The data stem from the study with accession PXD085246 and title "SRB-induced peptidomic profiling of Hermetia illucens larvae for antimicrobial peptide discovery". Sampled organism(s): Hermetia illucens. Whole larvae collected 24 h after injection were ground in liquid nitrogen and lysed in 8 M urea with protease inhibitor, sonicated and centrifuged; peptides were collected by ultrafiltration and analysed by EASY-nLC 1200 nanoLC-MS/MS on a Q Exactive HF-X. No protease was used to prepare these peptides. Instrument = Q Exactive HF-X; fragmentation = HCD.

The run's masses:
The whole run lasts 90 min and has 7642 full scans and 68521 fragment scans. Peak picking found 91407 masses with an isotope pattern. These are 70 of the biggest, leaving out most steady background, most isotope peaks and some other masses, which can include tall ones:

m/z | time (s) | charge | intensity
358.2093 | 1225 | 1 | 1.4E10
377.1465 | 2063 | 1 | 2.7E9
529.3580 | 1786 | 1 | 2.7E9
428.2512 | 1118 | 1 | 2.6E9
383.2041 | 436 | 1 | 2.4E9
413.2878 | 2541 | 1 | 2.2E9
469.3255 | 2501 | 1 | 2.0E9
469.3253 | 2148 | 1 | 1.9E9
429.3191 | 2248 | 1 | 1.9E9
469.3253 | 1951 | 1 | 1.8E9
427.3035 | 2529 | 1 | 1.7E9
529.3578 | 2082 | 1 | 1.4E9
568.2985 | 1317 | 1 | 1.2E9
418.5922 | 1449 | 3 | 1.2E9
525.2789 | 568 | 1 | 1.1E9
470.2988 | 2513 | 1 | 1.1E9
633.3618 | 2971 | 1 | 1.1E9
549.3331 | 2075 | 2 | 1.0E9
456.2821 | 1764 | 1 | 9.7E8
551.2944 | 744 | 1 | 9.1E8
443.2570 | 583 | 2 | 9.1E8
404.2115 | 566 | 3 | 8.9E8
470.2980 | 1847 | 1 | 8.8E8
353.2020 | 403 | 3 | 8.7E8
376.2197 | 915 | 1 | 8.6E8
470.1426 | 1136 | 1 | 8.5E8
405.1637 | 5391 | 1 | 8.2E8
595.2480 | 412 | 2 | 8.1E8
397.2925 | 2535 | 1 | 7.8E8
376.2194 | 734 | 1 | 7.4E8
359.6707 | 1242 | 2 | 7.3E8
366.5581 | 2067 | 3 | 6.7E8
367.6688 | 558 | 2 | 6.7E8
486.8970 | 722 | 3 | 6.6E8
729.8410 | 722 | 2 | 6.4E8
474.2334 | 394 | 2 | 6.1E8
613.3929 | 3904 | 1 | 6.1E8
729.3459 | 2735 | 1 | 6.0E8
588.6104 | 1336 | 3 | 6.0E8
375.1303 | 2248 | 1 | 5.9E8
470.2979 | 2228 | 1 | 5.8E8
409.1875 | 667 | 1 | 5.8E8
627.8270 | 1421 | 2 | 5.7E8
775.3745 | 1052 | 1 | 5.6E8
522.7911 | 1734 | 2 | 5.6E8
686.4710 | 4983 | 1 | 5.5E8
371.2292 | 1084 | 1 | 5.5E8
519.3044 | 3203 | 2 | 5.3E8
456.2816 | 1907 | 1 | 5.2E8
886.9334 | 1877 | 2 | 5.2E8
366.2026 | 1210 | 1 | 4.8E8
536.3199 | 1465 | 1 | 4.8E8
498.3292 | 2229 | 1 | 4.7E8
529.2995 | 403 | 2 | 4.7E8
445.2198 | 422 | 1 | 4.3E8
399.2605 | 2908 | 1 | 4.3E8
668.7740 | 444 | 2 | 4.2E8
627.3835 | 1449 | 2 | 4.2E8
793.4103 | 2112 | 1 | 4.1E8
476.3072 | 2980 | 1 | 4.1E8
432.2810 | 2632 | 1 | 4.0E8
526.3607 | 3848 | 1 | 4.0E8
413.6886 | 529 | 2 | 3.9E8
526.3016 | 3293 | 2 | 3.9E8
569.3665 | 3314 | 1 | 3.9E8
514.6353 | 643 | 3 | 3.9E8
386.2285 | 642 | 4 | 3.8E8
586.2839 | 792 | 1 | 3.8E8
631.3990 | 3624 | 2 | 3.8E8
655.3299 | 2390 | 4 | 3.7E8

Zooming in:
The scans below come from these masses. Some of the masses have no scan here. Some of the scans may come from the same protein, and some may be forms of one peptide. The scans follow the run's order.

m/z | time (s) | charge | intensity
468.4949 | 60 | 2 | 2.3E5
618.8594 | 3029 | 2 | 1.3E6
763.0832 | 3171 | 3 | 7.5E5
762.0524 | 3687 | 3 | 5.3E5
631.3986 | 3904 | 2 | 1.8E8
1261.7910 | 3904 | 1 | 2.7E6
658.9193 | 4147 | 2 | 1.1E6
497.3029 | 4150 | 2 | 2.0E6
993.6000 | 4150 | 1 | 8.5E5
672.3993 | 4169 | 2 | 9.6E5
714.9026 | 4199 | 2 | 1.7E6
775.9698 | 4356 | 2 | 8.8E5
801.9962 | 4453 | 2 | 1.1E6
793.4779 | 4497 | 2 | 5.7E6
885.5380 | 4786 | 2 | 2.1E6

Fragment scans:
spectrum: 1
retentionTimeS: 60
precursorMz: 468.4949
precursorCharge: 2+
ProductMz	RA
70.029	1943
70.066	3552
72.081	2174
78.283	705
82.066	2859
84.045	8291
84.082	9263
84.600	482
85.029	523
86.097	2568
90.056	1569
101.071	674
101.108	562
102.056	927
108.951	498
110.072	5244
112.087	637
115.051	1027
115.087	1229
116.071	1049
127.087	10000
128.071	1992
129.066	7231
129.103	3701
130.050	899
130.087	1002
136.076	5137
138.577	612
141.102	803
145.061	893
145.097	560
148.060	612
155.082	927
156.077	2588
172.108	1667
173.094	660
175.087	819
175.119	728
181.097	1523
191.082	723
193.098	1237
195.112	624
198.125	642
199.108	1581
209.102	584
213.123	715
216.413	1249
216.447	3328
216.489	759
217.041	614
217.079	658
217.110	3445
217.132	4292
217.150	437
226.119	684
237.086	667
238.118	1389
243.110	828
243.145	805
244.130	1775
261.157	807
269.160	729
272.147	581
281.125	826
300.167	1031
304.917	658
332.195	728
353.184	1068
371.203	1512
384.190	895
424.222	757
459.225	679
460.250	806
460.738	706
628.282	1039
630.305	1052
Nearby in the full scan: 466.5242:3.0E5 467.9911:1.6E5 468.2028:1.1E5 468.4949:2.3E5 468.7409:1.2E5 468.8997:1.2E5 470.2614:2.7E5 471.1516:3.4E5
Peptide: unidentified

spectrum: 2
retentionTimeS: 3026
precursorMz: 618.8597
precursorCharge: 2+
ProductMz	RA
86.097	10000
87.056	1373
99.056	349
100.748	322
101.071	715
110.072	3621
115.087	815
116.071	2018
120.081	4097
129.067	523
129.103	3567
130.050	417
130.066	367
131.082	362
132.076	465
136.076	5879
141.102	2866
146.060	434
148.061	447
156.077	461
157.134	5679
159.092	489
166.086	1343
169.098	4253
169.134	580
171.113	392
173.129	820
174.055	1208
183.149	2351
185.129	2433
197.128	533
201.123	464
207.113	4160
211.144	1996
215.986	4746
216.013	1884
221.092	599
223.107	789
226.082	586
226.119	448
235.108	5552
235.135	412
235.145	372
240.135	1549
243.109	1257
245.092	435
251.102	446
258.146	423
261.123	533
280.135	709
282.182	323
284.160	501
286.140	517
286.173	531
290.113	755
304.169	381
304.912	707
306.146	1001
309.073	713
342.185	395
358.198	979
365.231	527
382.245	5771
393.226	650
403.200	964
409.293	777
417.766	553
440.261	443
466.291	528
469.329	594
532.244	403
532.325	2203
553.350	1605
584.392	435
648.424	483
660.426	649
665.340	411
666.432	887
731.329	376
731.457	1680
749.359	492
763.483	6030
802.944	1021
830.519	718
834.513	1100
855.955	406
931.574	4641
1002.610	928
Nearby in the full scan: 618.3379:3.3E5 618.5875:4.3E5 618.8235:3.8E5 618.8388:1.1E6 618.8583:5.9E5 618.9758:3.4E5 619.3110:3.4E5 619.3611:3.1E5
Peptide: AYAPAPILRPAP (secure)
Protein: Uncharacterized protein (HERILL_LOCUS5641, A0A7R8UKQ7)
Peak annotations:
- 86.097: imm. L/I
- 116.071: y1
- 136.076: imm. Y
- 169.098: y2-H2O
- 183.149: internal-PI-CO
- 207.113: a2
- 211.144: internal-PI
- 235.108: b2
- 240.135: internal-APA
- 282.182: internal-API
- 284.160: y3
- 306.146: b3
- 382.245: y7²⁺
- 403.200: b4
- 417.766: y8²⁺
- 440.261: y4
- 466.291: y9²⁺
- 553.350: y5
- 648.424: internal-PAPILR
- 666.432: y6
- 763.483: y7
- 834.513: y8
- 931.574: y9
- 1002.610: y10

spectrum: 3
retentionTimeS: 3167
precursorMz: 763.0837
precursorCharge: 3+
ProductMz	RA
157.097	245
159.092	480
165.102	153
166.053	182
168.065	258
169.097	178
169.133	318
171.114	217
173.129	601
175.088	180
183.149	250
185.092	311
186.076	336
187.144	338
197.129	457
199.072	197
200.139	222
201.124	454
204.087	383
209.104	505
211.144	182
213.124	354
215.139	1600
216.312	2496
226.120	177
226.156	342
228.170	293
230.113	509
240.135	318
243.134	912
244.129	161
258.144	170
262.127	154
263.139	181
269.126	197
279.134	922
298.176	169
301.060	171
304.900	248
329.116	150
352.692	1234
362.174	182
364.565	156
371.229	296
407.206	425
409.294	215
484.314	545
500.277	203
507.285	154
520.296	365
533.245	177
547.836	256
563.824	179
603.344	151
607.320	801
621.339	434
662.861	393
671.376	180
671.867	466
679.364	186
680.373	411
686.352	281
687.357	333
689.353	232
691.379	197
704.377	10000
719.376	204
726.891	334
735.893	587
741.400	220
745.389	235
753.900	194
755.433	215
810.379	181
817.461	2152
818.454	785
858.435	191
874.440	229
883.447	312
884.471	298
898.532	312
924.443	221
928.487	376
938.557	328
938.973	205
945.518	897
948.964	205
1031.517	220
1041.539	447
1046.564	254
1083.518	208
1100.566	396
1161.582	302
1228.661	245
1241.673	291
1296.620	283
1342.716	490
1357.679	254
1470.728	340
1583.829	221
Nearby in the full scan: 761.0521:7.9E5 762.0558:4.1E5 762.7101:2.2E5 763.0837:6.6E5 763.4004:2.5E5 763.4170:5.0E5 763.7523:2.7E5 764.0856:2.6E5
Peptide: LEKLKAAGSLDDTQLPSIRTM (secure)
Protein: Aminopeptidase (HERILL_LOCUS12511, A0A7R8V0S2)
Peak annotations:
- 157.097: internal-PS-CO
- 173.129: internal-SL-CO
- 183.149: internal-LP-CO
- 185.092: internal-PS
- 200.139: internal-KA
- 201.124: internal-SL
- 211.144: internal-LP
- 215.139: a2
- 230.113: internal-TQ
- 240.135: internal-EK-H2O
- 243.134: b2
- 258.144: internal-EK
- 298.176: internal-LPS
- 352.692: y6²⁺
- 371.229: b3
- 407.206: y3
- 484.314: b4
- 520.296: y4
- 563.824: b11²⁺
- 607.320: y5
- 621.339: b12²⁺
- 662.861: b13-H2O²⁺
- 671.867: b13²⁺
- 687.357: y6-NH3
- 704.377: y6
- 726.891: b14-H2O²⁺
- 735.893: b14²⁺
- 817.461: y7
- 884.471: b17²⁺
- 898.532: b9
- 928.487: y8-NH3
- 945.518: y8
- 1046.564: y9
- 1161.582: y10
- 1241.673: b12
- 1342.716: b13

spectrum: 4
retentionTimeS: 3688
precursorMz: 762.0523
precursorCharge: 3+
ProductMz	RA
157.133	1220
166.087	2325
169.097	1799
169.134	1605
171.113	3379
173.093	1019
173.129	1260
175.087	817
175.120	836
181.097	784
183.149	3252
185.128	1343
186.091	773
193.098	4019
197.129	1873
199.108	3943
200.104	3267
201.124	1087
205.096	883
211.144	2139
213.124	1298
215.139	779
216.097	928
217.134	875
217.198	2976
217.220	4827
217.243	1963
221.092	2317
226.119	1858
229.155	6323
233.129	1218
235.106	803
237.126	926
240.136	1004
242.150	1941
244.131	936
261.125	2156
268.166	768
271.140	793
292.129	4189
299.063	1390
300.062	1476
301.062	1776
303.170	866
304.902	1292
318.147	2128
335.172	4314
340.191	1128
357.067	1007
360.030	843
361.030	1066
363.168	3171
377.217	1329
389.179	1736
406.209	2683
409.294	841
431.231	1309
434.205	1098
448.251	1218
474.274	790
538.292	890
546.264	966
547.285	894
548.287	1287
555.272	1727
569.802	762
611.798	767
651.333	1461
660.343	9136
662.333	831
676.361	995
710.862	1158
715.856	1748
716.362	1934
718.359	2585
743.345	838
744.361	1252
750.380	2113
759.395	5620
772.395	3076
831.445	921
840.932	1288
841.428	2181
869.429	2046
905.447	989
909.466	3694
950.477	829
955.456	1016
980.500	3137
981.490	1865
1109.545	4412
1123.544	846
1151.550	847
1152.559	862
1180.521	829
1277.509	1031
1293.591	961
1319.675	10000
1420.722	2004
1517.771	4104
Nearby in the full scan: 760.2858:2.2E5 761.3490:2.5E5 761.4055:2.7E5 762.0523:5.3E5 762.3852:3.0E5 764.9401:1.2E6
Peptide: AAGYALGYPTPIEAHSYRIAY (secure)
Protein: Uncharacterized protein (HERILL_LOCUS5727, A0A7R8YRQ4)
Peak annotations:
- 200.104: b3
- 235.106: y2-H2O
- 242.150: internal-ALG
- 292.129: internal-AGY
- 318.147: internal-GYP
- 335.172: a4
- 363.168: b4
- 406.209: a5
- 431.231: internal-LGYP
- 434.205: b5
- 538.292: internal-PTPIE
- 546.264: y9-H2O²⁺
- 547.285: b6
- 548.287: internal-PIEAH
- 555.272: y9²⁺
- 651.333: y11-H2O²⁺
- 660.343: y11²⁺
- 710.862: y12²⁺
- 750.380: y13-H2O²⁺
- 759.395: y13²⁺
- 772.395: y6
- 840.932: y14²⁺
- 841.428: y14²⁺ 13C
- 869.429: y15²⁺
- 909.466: y7
- 980.500: y8
- 1109.545: y9
- 1319.675: y11
- 1420.722: y12
- 1517.771: y13

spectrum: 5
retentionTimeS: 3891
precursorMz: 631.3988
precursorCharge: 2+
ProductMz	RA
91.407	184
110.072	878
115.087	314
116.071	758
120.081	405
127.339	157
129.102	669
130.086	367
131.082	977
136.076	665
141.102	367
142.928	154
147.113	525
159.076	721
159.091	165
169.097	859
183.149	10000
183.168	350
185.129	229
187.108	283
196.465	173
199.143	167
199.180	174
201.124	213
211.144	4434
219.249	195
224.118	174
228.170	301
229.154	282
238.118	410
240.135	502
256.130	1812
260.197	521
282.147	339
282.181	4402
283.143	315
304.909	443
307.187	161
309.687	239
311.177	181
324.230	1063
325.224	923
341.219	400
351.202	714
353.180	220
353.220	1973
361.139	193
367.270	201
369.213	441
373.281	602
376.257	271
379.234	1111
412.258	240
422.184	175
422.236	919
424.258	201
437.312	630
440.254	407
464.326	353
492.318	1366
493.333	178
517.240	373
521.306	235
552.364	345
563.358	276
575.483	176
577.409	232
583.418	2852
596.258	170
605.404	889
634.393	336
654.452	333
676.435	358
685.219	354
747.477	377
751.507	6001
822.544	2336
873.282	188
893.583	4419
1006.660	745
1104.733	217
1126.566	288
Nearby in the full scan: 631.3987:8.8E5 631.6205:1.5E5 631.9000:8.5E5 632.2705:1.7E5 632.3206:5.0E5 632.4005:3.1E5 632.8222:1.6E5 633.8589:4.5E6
Peptide: PASLALAPAPLIK (probable)
Protein: Uncharacterized protein (HERILL_LOCUS5641, A0A7R8UKQ7)
Peak annotations:
- 129.102: y1-H2O
- 130.086: y1-NH3
- 141.102: a2
- 147.113: y1
- 169.097: b2
- 238.118: b3-H2O
- 240.135: internal-APA
- 256.130: b3
- 260.197: y2
- 282.181: internal-LAP
- 324.230: internal-PLI
- 341.219: a4
- 351.202: b4-H2O
- 353.220: internal-ALAP
- 369.213: b4
- 373.281: y3
- 379.234: internal-PAPL
- 412.258: a5
- 422.236: b5-H2O
- 440.254: b5
- 492.318: internal-PAPLI
- 822.544: y8
- 893.583: y9
- 1006.660: y10

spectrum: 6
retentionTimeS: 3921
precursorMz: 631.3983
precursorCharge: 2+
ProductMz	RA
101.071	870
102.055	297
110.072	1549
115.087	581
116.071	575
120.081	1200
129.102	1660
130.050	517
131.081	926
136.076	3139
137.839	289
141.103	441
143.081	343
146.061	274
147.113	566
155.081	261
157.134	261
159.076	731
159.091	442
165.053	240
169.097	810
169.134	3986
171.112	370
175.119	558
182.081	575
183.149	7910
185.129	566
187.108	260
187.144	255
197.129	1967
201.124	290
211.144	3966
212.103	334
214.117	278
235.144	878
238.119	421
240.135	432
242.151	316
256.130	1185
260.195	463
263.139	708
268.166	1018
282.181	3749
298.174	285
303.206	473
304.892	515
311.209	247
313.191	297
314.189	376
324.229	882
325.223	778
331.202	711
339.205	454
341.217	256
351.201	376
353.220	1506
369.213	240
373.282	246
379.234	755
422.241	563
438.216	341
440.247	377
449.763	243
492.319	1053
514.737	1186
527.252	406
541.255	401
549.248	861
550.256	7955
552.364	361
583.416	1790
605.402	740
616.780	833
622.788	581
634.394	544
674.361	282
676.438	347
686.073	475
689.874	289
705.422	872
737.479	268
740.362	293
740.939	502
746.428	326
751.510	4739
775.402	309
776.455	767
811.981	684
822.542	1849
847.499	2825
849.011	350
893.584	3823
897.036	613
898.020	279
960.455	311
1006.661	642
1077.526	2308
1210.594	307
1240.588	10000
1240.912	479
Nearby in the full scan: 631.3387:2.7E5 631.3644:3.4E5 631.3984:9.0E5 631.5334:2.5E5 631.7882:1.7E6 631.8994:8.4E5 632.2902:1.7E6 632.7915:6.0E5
Same precursor as scan 5. The peaks in common include scan 5's b4, b5, y1, y2, y3, y8, y9 and y10.
Peptide: PASLALAPAPLIK (probable)
Protein: Uncharacterized protein (HERILL_LOCUS5641, A0A7R8UKQ7)
Peak annotations:
- 129.102: y1-H2O
- 141.103: a2
- 147.113: y1
- 169.097: b2
- 238.119: b3-H2O
- 256.130: b3
- 260.195: y2
- 341.217: a4
- 351.201: b4-H2O
- 369.213: b4
- 373.282: y3
- 422.241: b5-H2O
- 440.247: b5
- 822.542: y8
- 893.584: y9
- 1006.661: y10

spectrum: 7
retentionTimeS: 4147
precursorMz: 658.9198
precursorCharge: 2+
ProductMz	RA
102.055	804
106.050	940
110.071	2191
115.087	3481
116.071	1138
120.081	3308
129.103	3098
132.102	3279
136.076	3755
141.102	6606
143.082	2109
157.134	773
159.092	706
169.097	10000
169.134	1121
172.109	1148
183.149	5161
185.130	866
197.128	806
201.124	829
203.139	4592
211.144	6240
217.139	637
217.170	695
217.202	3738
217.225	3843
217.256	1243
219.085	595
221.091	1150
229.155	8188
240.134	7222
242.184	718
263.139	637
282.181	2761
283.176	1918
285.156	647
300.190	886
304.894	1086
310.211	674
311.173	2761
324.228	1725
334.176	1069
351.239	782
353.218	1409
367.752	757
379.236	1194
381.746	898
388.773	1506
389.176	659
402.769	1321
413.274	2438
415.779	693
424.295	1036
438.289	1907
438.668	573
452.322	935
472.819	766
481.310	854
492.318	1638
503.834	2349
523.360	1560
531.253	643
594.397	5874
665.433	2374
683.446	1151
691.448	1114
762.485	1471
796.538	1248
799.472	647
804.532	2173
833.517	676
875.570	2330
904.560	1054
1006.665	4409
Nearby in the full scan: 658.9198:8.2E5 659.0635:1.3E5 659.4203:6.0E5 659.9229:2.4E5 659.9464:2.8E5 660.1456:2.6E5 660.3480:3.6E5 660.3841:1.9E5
Peptide: AAPAPILKAAPLAL (secure)
Protein: Uncharacterized protein (HERILL_LOCUS5641, A0A7R8UKQ7)
Peak annotations:
- 115.087: a2
- 132.102: y1
- 143.082: b2
- 185.130: y2-H2O
- 203.139: y2
- 240.134: b3
- 282.181: internal-API
- 283.176: a4
- 311.173: b4
- 324.228: internal-PIL
- 353.218: internal-AAPL
- 379.236: internal-PAPI
- 381.746: b8²⁺
- 413.274: y4
- 452.322: internal-PILK
- 492.318: internal-PAPIL
- 503.834: y10²⁺
- 523.360: internal-PILKA
- 594.397: internal-PILKAA
- 683.446: y7
- 762.485: b8
- 796.538: y8
- 833.517: b9
- 904.560: b10
- 1006.665: y10

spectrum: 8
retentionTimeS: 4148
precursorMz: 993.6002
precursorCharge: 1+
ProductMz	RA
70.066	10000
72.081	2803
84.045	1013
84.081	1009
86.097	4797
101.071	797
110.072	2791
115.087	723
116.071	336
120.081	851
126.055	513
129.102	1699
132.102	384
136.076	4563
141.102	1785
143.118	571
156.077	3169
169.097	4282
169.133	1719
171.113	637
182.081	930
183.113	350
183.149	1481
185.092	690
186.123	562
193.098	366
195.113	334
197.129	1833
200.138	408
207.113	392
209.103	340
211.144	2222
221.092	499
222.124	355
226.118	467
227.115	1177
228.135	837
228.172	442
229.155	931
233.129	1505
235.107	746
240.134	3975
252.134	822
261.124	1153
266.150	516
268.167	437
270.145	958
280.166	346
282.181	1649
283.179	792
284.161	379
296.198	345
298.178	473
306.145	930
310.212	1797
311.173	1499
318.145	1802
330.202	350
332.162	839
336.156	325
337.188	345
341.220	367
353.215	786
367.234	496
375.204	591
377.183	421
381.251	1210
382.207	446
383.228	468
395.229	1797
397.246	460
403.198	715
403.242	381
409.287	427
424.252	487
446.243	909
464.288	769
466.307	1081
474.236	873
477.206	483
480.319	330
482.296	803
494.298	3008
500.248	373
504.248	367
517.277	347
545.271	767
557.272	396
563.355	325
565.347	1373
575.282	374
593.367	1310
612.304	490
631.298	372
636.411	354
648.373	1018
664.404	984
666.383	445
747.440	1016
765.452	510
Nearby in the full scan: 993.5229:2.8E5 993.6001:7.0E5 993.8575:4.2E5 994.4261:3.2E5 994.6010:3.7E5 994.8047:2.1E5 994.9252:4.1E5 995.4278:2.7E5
Peptide: VPSPLVATPL (probable)
Protein: Uncharacterized protein (HERILL_LOCUS5727, A0A7R8YRQ4)
Peak annotations:
- 70.066: imm. P
- 72.081: imm. V
- 86.097: imm. L/I
- 132.102: y1
- 169.133: a2
- 197.129: b2
- 211.144: y2-H2O
- 229.155: y2
- 252.134: internal-ATP-H2O
- 270.145: internal-ATP
- 280.166: internal-SPL-H2O
- 284.161: b3
- 298.178: internal-SPL
- 310.212: internal-PLV
- 330.202: y3
- 381.251: internal-PLVA
- 383.228: y4-H2O
- 395.229: internal-PSPL
- 397.246: internal-SPLV
- 482.296: y5-H2O
- 494.298: b5
- 593.367: b6
- 636.411: a7
- 664.404: b7
- 747.440: b8-H2O
- 765.452: b8

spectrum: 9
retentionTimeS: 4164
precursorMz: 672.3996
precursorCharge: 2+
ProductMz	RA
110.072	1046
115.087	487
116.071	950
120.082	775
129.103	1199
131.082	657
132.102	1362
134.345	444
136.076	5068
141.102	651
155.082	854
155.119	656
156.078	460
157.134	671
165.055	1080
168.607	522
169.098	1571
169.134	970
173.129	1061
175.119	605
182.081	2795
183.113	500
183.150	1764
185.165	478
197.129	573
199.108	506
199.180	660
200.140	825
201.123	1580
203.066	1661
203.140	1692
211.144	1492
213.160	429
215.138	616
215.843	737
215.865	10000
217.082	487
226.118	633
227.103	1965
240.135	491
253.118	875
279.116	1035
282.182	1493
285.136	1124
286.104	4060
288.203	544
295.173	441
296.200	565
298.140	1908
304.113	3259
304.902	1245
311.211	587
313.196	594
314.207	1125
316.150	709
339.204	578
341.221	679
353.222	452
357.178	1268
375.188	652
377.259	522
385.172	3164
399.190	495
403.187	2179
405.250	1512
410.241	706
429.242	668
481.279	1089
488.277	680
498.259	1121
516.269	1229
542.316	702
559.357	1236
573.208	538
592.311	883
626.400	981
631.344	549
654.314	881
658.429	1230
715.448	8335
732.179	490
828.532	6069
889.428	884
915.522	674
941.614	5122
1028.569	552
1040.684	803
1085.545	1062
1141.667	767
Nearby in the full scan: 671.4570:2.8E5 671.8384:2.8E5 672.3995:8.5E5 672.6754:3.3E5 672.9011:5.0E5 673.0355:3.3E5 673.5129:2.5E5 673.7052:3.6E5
Peptide: SDTVLLGVRSIAL (secure)
Protein: Aminopeptidase (HERILL_LOCUS12511, A0A7R8V0S2)
Peak annotations:
- 132.102: y1
- 203.066: b2
- 203.140: y2
- 286.104: b3-H2O
- 296.200: internal-TVL-H2O
- 298.140: internal-DTV-H2O
- 304.113: b3
- 313.196: internal-GVR
- 314.207: internal-TVL
- 316.150: internal-DTV
- 375.188: a4
- 385.172: b4-H2O
- 403.187: b4
- 498.259: b5-H2O
- 516.269: b5
- 559.357: y5
- 658.429: y6
- 715.448: y7
- 828.532: y8
- 941.614: y9
- 1028.569: b10
- 1040.684: y10
- 1141.667: b11

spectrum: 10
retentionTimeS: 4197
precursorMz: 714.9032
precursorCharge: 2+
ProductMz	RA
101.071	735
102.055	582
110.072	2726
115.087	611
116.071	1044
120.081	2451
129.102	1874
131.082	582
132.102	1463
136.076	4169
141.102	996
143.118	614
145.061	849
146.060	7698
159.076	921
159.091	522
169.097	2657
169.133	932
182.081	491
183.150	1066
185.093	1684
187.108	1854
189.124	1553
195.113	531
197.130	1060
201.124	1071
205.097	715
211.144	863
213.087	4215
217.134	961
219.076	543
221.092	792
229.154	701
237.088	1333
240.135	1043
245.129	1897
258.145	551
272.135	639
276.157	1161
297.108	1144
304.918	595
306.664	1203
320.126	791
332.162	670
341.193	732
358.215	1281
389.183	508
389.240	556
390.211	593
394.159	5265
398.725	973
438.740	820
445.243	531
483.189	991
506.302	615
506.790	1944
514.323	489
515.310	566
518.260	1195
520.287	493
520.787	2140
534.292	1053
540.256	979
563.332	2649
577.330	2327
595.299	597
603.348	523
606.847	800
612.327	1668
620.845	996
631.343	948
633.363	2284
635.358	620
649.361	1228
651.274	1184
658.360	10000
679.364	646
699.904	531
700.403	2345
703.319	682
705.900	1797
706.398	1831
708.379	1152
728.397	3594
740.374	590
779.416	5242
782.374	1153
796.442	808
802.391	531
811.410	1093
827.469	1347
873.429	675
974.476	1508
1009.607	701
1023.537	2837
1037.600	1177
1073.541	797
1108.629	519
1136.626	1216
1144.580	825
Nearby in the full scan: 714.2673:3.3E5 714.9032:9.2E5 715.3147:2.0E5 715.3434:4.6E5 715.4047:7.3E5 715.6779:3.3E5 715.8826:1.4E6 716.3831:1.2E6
Peptide: [+42.0106]-AARRDIAPFLSGL (secure)
Protein: NADH dehydrogenase [ubiquinone] 1 alpha subcomplex subunit 7 (HERILL_LOCUS9899, A0A7R8UUF1)
Peak annotations:
- 120.081: imm. F
- 132.102: y1
- 185.093: b2
- 189.124: y2
- 258.145: y3-H2O
- 276.157: y3
- 341.193: b3
- 358.215: internal-PFL
- 389.240: y4
- 390.211: b7-NH3²⁺
- 398.725: b7²⁺
- 438.740: b8-NH3²⁺
- 445.243: internal-PFLS
- 520.787: b9²⁺
- 577.330: b10²⁺
- 595.299: b5-NH3
- 612.327: b5
- 620.845: b11²⁺
- 633.363: y6
- 649.361: b12²⁺
- 705.900: p-H2O²⁺
- 706.398: p-NH3²⁺
- 708.379: b6-NH3
- 779.416: b7-NH3
- 796.442: b7
- 1023.537: b9-NH3
- 1136.626: b10-NH3

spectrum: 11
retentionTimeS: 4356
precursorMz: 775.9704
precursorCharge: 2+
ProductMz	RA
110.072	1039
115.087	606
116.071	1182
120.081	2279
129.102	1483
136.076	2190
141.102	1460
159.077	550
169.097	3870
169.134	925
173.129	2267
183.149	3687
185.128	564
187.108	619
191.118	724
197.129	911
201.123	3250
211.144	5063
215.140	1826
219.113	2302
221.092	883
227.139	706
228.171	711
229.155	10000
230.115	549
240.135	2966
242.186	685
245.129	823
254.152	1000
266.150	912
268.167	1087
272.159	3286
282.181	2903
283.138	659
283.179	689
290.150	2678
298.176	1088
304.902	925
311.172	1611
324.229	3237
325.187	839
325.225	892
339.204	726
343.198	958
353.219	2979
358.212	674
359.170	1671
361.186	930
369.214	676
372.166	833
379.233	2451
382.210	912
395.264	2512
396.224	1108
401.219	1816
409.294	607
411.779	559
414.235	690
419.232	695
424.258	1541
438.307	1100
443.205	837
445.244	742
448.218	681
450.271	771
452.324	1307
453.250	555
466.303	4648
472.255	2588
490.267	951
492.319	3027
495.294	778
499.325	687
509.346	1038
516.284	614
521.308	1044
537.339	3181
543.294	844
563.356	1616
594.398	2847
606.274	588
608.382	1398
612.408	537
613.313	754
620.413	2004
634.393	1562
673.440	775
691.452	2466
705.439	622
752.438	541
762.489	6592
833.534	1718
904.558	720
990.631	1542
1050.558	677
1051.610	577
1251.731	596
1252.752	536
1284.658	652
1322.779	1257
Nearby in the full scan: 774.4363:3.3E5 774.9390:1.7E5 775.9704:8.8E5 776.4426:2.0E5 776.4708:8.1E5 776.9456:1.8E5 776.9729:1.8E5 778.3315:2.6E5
Peptide: SIAFAAPAPILKAAPL (secure)
Protein: Uncharacterized protein (HERILL_LOCUS5641, A0A7R8UKQ7)
Peak annotations:
- 120.081: imm. F
- 173.129: a2
- 201.123: b2
- 211.144: y2-H2O
- 229.155: y2
- 240.135: internal-AAP
- 254.152: b3-H2O
- 266.150: internal-PAP
- 272.159: b3
- 282.181: y3-H2O
- 290.150: internal-AFA
- 311.172: internal-AAPA
- 324.229: internal-PIL
- 353.219: y4-H2O
- 361.186: internal-AFAA
- 379.233: internal-PAPI
- 395.264: internal-APIL
- 401.219: b4-H2O
- 411.779: y8²⁺
- 419.232: b4
- 452.324: internal-PILK
- 472.255: b5-H2O
- 490.267: b5
- 492.319: internal-PAPIL
- 499.325: y5
- 543.294: b6-H2O
- 594.398: internal-PILKAA
- 612.408: y6
- 620.413: internal-PAPILK
- 990.631: y10
- 1251.731: b13
- 1322.779: b14

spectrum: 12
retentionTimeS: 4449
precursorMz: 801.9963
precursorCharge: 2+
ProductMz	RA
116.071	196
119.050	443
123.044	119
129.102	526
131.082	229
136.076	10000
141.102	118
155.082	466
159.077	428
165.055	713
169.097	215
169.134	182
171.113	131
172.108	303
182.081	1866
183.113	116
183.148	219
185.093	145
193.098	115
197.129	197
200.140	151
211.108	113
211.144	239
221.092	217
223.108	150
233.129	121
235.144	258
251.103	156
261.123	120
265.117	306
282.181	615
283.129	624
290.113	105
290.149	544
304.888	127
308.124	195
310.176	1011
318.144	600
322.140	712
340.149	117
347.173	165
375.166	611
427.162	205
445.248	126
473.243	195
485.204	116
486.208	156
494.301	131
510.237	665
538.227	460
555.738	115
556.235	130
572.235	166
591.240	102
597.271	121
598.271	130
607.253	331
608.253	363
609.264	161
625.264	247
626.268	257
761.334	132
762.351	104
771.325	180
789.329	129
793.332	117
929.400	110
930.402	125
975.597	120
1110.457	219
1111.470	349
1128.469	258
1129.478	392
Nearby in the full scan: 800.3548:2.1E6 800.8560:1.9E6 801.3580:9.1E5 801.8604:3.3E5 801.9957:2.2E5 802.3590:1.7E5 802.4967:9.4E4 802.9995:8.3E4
Peptide: VPSPLVATPLLAKLSP (probable)
Protein: Uncharacterized protein (HERILL_LOCUS5727, A0A7R8YRQ4)
Peak annotations:
- 116.071: y1
- 169.134: a2
- 185.093: y2-H2O
- 197.129: b2
- 494.301: b5
- 975.597: b10

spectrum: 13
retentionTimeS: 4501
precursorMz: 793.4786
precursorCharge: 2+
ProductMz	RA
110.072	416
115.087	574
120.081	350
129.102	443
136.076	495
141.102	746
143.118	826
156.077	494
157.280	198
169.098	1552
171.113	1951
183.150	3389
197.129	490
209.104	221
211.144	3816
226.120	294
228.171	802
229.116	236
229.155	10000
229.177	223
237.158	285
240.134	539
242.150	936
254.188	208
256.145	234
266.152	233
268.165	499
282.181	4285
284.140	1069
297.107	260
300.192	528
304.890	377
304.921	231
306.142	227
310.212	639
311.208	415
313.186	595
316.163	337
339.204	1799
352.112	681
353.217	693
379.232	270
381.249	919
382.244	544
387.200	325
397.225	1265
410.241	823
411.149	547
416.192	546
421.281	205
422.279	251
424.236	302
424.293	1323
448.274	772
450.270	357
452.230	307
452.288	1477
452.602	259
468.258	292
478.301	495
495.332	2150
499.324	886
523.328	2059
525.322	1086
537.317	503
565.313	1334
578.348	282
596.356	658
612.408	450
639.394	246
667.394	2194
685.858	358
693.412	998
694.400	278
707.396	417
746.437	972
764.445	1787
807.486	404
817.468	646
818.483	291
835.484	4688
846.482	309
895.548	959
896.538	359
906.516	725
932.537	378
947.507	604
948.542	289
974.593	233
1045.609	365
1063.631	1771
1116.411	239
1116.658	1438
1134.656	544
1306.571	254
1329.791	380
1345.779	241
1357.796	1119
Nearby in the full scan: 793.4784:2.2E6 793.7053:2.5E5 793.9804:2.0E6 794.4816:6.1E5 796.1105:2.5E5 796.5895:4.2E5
Peptide: GLAPLAPAPWLKAAPL (secure)
Protein: Uncharacterized protein (HERILL_LOCUS5641, A0A7R8UKQ7)
Peak annotations:
- 143.118: a2
- 171.113: b2
- 211.144: y2-H2O
- 229.155: y2
- 240.134: internal-APA
- 242.150: b3
- 266.152: internal-PAP
- 282.181: y3-H2O
- 300.192: y3
- 311.208: a4
- 339.204: b4
- 353.217: y4-H2O
- 379.232: internal-PLAP
- 397.225: internal-PWL
- 424.293: a5
- 448.274: y8²⁺
- 450.270: internal-PLAPA
- 452.230: internal-PAPW
- 452.288: b5
- 468.258: internal-APWL
- 495.332: a6
- 499.324: y5
- 523.328: b6
- 525.322: internal-PWLK
- 565.313: internal-PAPWL
- 596.356: internal-PWLKA
- 612.408: y6
- 667.394: internal-PWLKAA
- 693.412: internal-PAPWLK
- 895.548: y8
- 1063.631: y10
- 1357.796: b14

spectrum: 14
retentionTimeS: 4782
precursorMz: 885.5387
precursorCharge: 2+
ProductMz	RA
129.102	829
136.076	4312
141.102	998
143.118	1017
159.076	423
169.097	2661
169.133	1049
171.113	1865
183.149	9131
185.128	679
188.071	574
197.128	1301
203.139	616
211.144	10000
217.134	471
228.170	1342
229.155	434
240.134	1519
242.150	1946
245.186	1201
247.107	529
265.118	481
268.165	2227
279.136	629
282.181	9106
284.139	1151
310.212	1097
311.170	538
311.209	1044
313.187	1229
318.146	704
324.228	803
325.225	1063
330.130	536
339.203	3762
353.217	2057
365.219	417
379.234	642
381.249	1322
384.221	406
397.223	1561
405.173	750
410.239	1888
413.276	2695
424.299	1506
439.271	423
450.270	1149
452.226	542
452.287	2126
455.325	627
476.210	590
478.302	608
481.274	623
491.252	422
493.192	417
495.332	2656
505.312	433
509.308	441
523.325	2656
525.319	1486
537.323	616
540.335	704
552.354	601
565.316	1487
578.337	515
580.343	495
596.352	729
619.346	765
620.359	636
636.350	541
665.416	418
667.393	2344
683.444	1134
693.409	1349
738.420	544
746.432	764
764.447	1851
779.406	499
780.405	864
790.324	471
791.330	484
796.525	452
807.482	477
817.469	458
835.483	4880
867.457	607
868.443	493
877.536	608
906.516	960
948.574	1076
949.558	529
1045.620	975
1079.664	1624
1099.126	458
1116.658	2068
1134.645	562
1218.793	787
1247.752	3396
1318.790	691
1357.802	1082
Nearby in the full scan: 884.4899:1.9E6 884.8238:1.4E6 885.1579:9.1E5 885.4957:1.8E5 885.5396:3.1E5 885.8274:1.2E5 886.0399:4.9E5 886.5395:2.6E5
Against scan 13, this peptide measures about 184.12 Da heavier. Recurring here: scan 13's b2, b3, b4, b5, b6 and b14. Moved by the same mass, divided by the ion's charge: scan 13's y2 to 413.276 (y4 here), y5 to 683.444 (y7 here), y6 to 796.525 (y8 here), y8 to 1079.664 (y10 here), y8²⁺ to 540.335 (y10²⁺ here).
Peptide: GLAPLAPAPWLKAAPLAL (secure)
Protein: Uncharacterized protein (HERILL_LOCUS5641, A0A7R8UKQ7)
Peak annotations:
- 143.118: a2
- 171.113: b2
- 185.128: y2-H2O
- 203.139: y2
- 242.150: b3
- 311.209: a4
- 339.203: b4
- 413.276: y4
- 452.287: b5
- 495.332: a6
- 505.312: b6-H2O
- 523.325: b6
- 540.335: y10²⁺
- 683.444: y7
- 796.525: y8
- 1079.664: y10
- 1247.752: y12
- 1318.790: y13
- 1357.802: b14

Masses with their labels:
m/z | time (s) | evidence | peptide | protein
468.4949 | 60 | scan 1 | unknown | -
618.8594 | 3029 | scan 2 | AYAPAPILRPAP | Uncharacterized protein (A0A7R8UKQ7)
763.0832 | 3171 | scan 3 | LEKLKAAGSLDDTQLPSIRTM | Aminopeptidase (A0A7R8V0S2)
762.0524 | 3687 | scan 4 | AAGYALGYPTPIEAHSYRIAY | Uncharacterized protein (A0A7R8YRQ4)
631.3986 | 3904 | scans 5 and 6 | PASLALAPAPLIK | Uncharacterized protein (A0A7R8UKQ7)
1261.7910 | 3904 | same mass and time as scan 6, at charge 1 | PASLALAPAPLIK | Uncharacterized protein (A0A7R8UKQ7)
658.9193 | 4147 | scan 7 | AAPAPILKAAPLAL | Uncharacterized protein (A0A7R8UKQ7)
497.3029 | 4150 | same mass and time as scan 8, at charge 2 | VPSPLVATPL | Uncharacterized protein (A0A7R8YRQ4)
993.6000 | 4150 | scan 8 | VPSPLVATPL | Uncharacterized protein (A0A7R8YRQ4)
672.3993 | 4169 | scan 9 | SDTVLLGVRSIAL | Aminopeptidase (A0A7R8V0S2)
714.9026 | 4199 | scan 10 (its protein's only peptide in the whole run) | [+42.0106]-AARRDIAPFLSGL | NADH dehydrogenase [ubiquinone] 1 alpha subcomplex subunit 7 (A0A7R8UUF1) (rests on one peptide)
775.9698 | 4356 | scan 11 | SIAFAAPAPILKAAPL | Uncharacterized protein (A0A7R8UKQ7)
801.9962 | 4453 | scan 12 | VPSPLVATPLLAKLSP | Uncharacterized protein (A0A7R8YRQ4)
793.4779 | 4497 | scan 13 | GLAPLAPAPWLKAAPL | Uncharacterized protein (A0A7R8UKQ7)
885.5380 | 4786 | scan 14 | GLAPLAPAPWLKAAPLAL | Uncharacterized protein (A0A7R8UKQ7)

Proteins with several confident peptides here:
- Scans 2, 5, 6, 7, 11, 13 and 14: 6 peptides of Uncharacterized protein (HERILL_LOCUS5641, A0A7R8UKQ7). These scans cover residues 17-34, 57-69, 99-110 and 143-160 of its 191 residues.
- Scans 3 and 9: 2 peptides of Aminopeptidase (HERILL_LOCUS12511, A0A7R8V0S2). These scans cover residues 847-859 and 874-894 of its 966 residues.
- Scans 4, 8 and 12: 3 peptides of Uncharacterized protein (HERILL_LOCUS5727, A0A7R8YRQ4). These scans cover residues 17-32 and 71-91 of its 91 residues.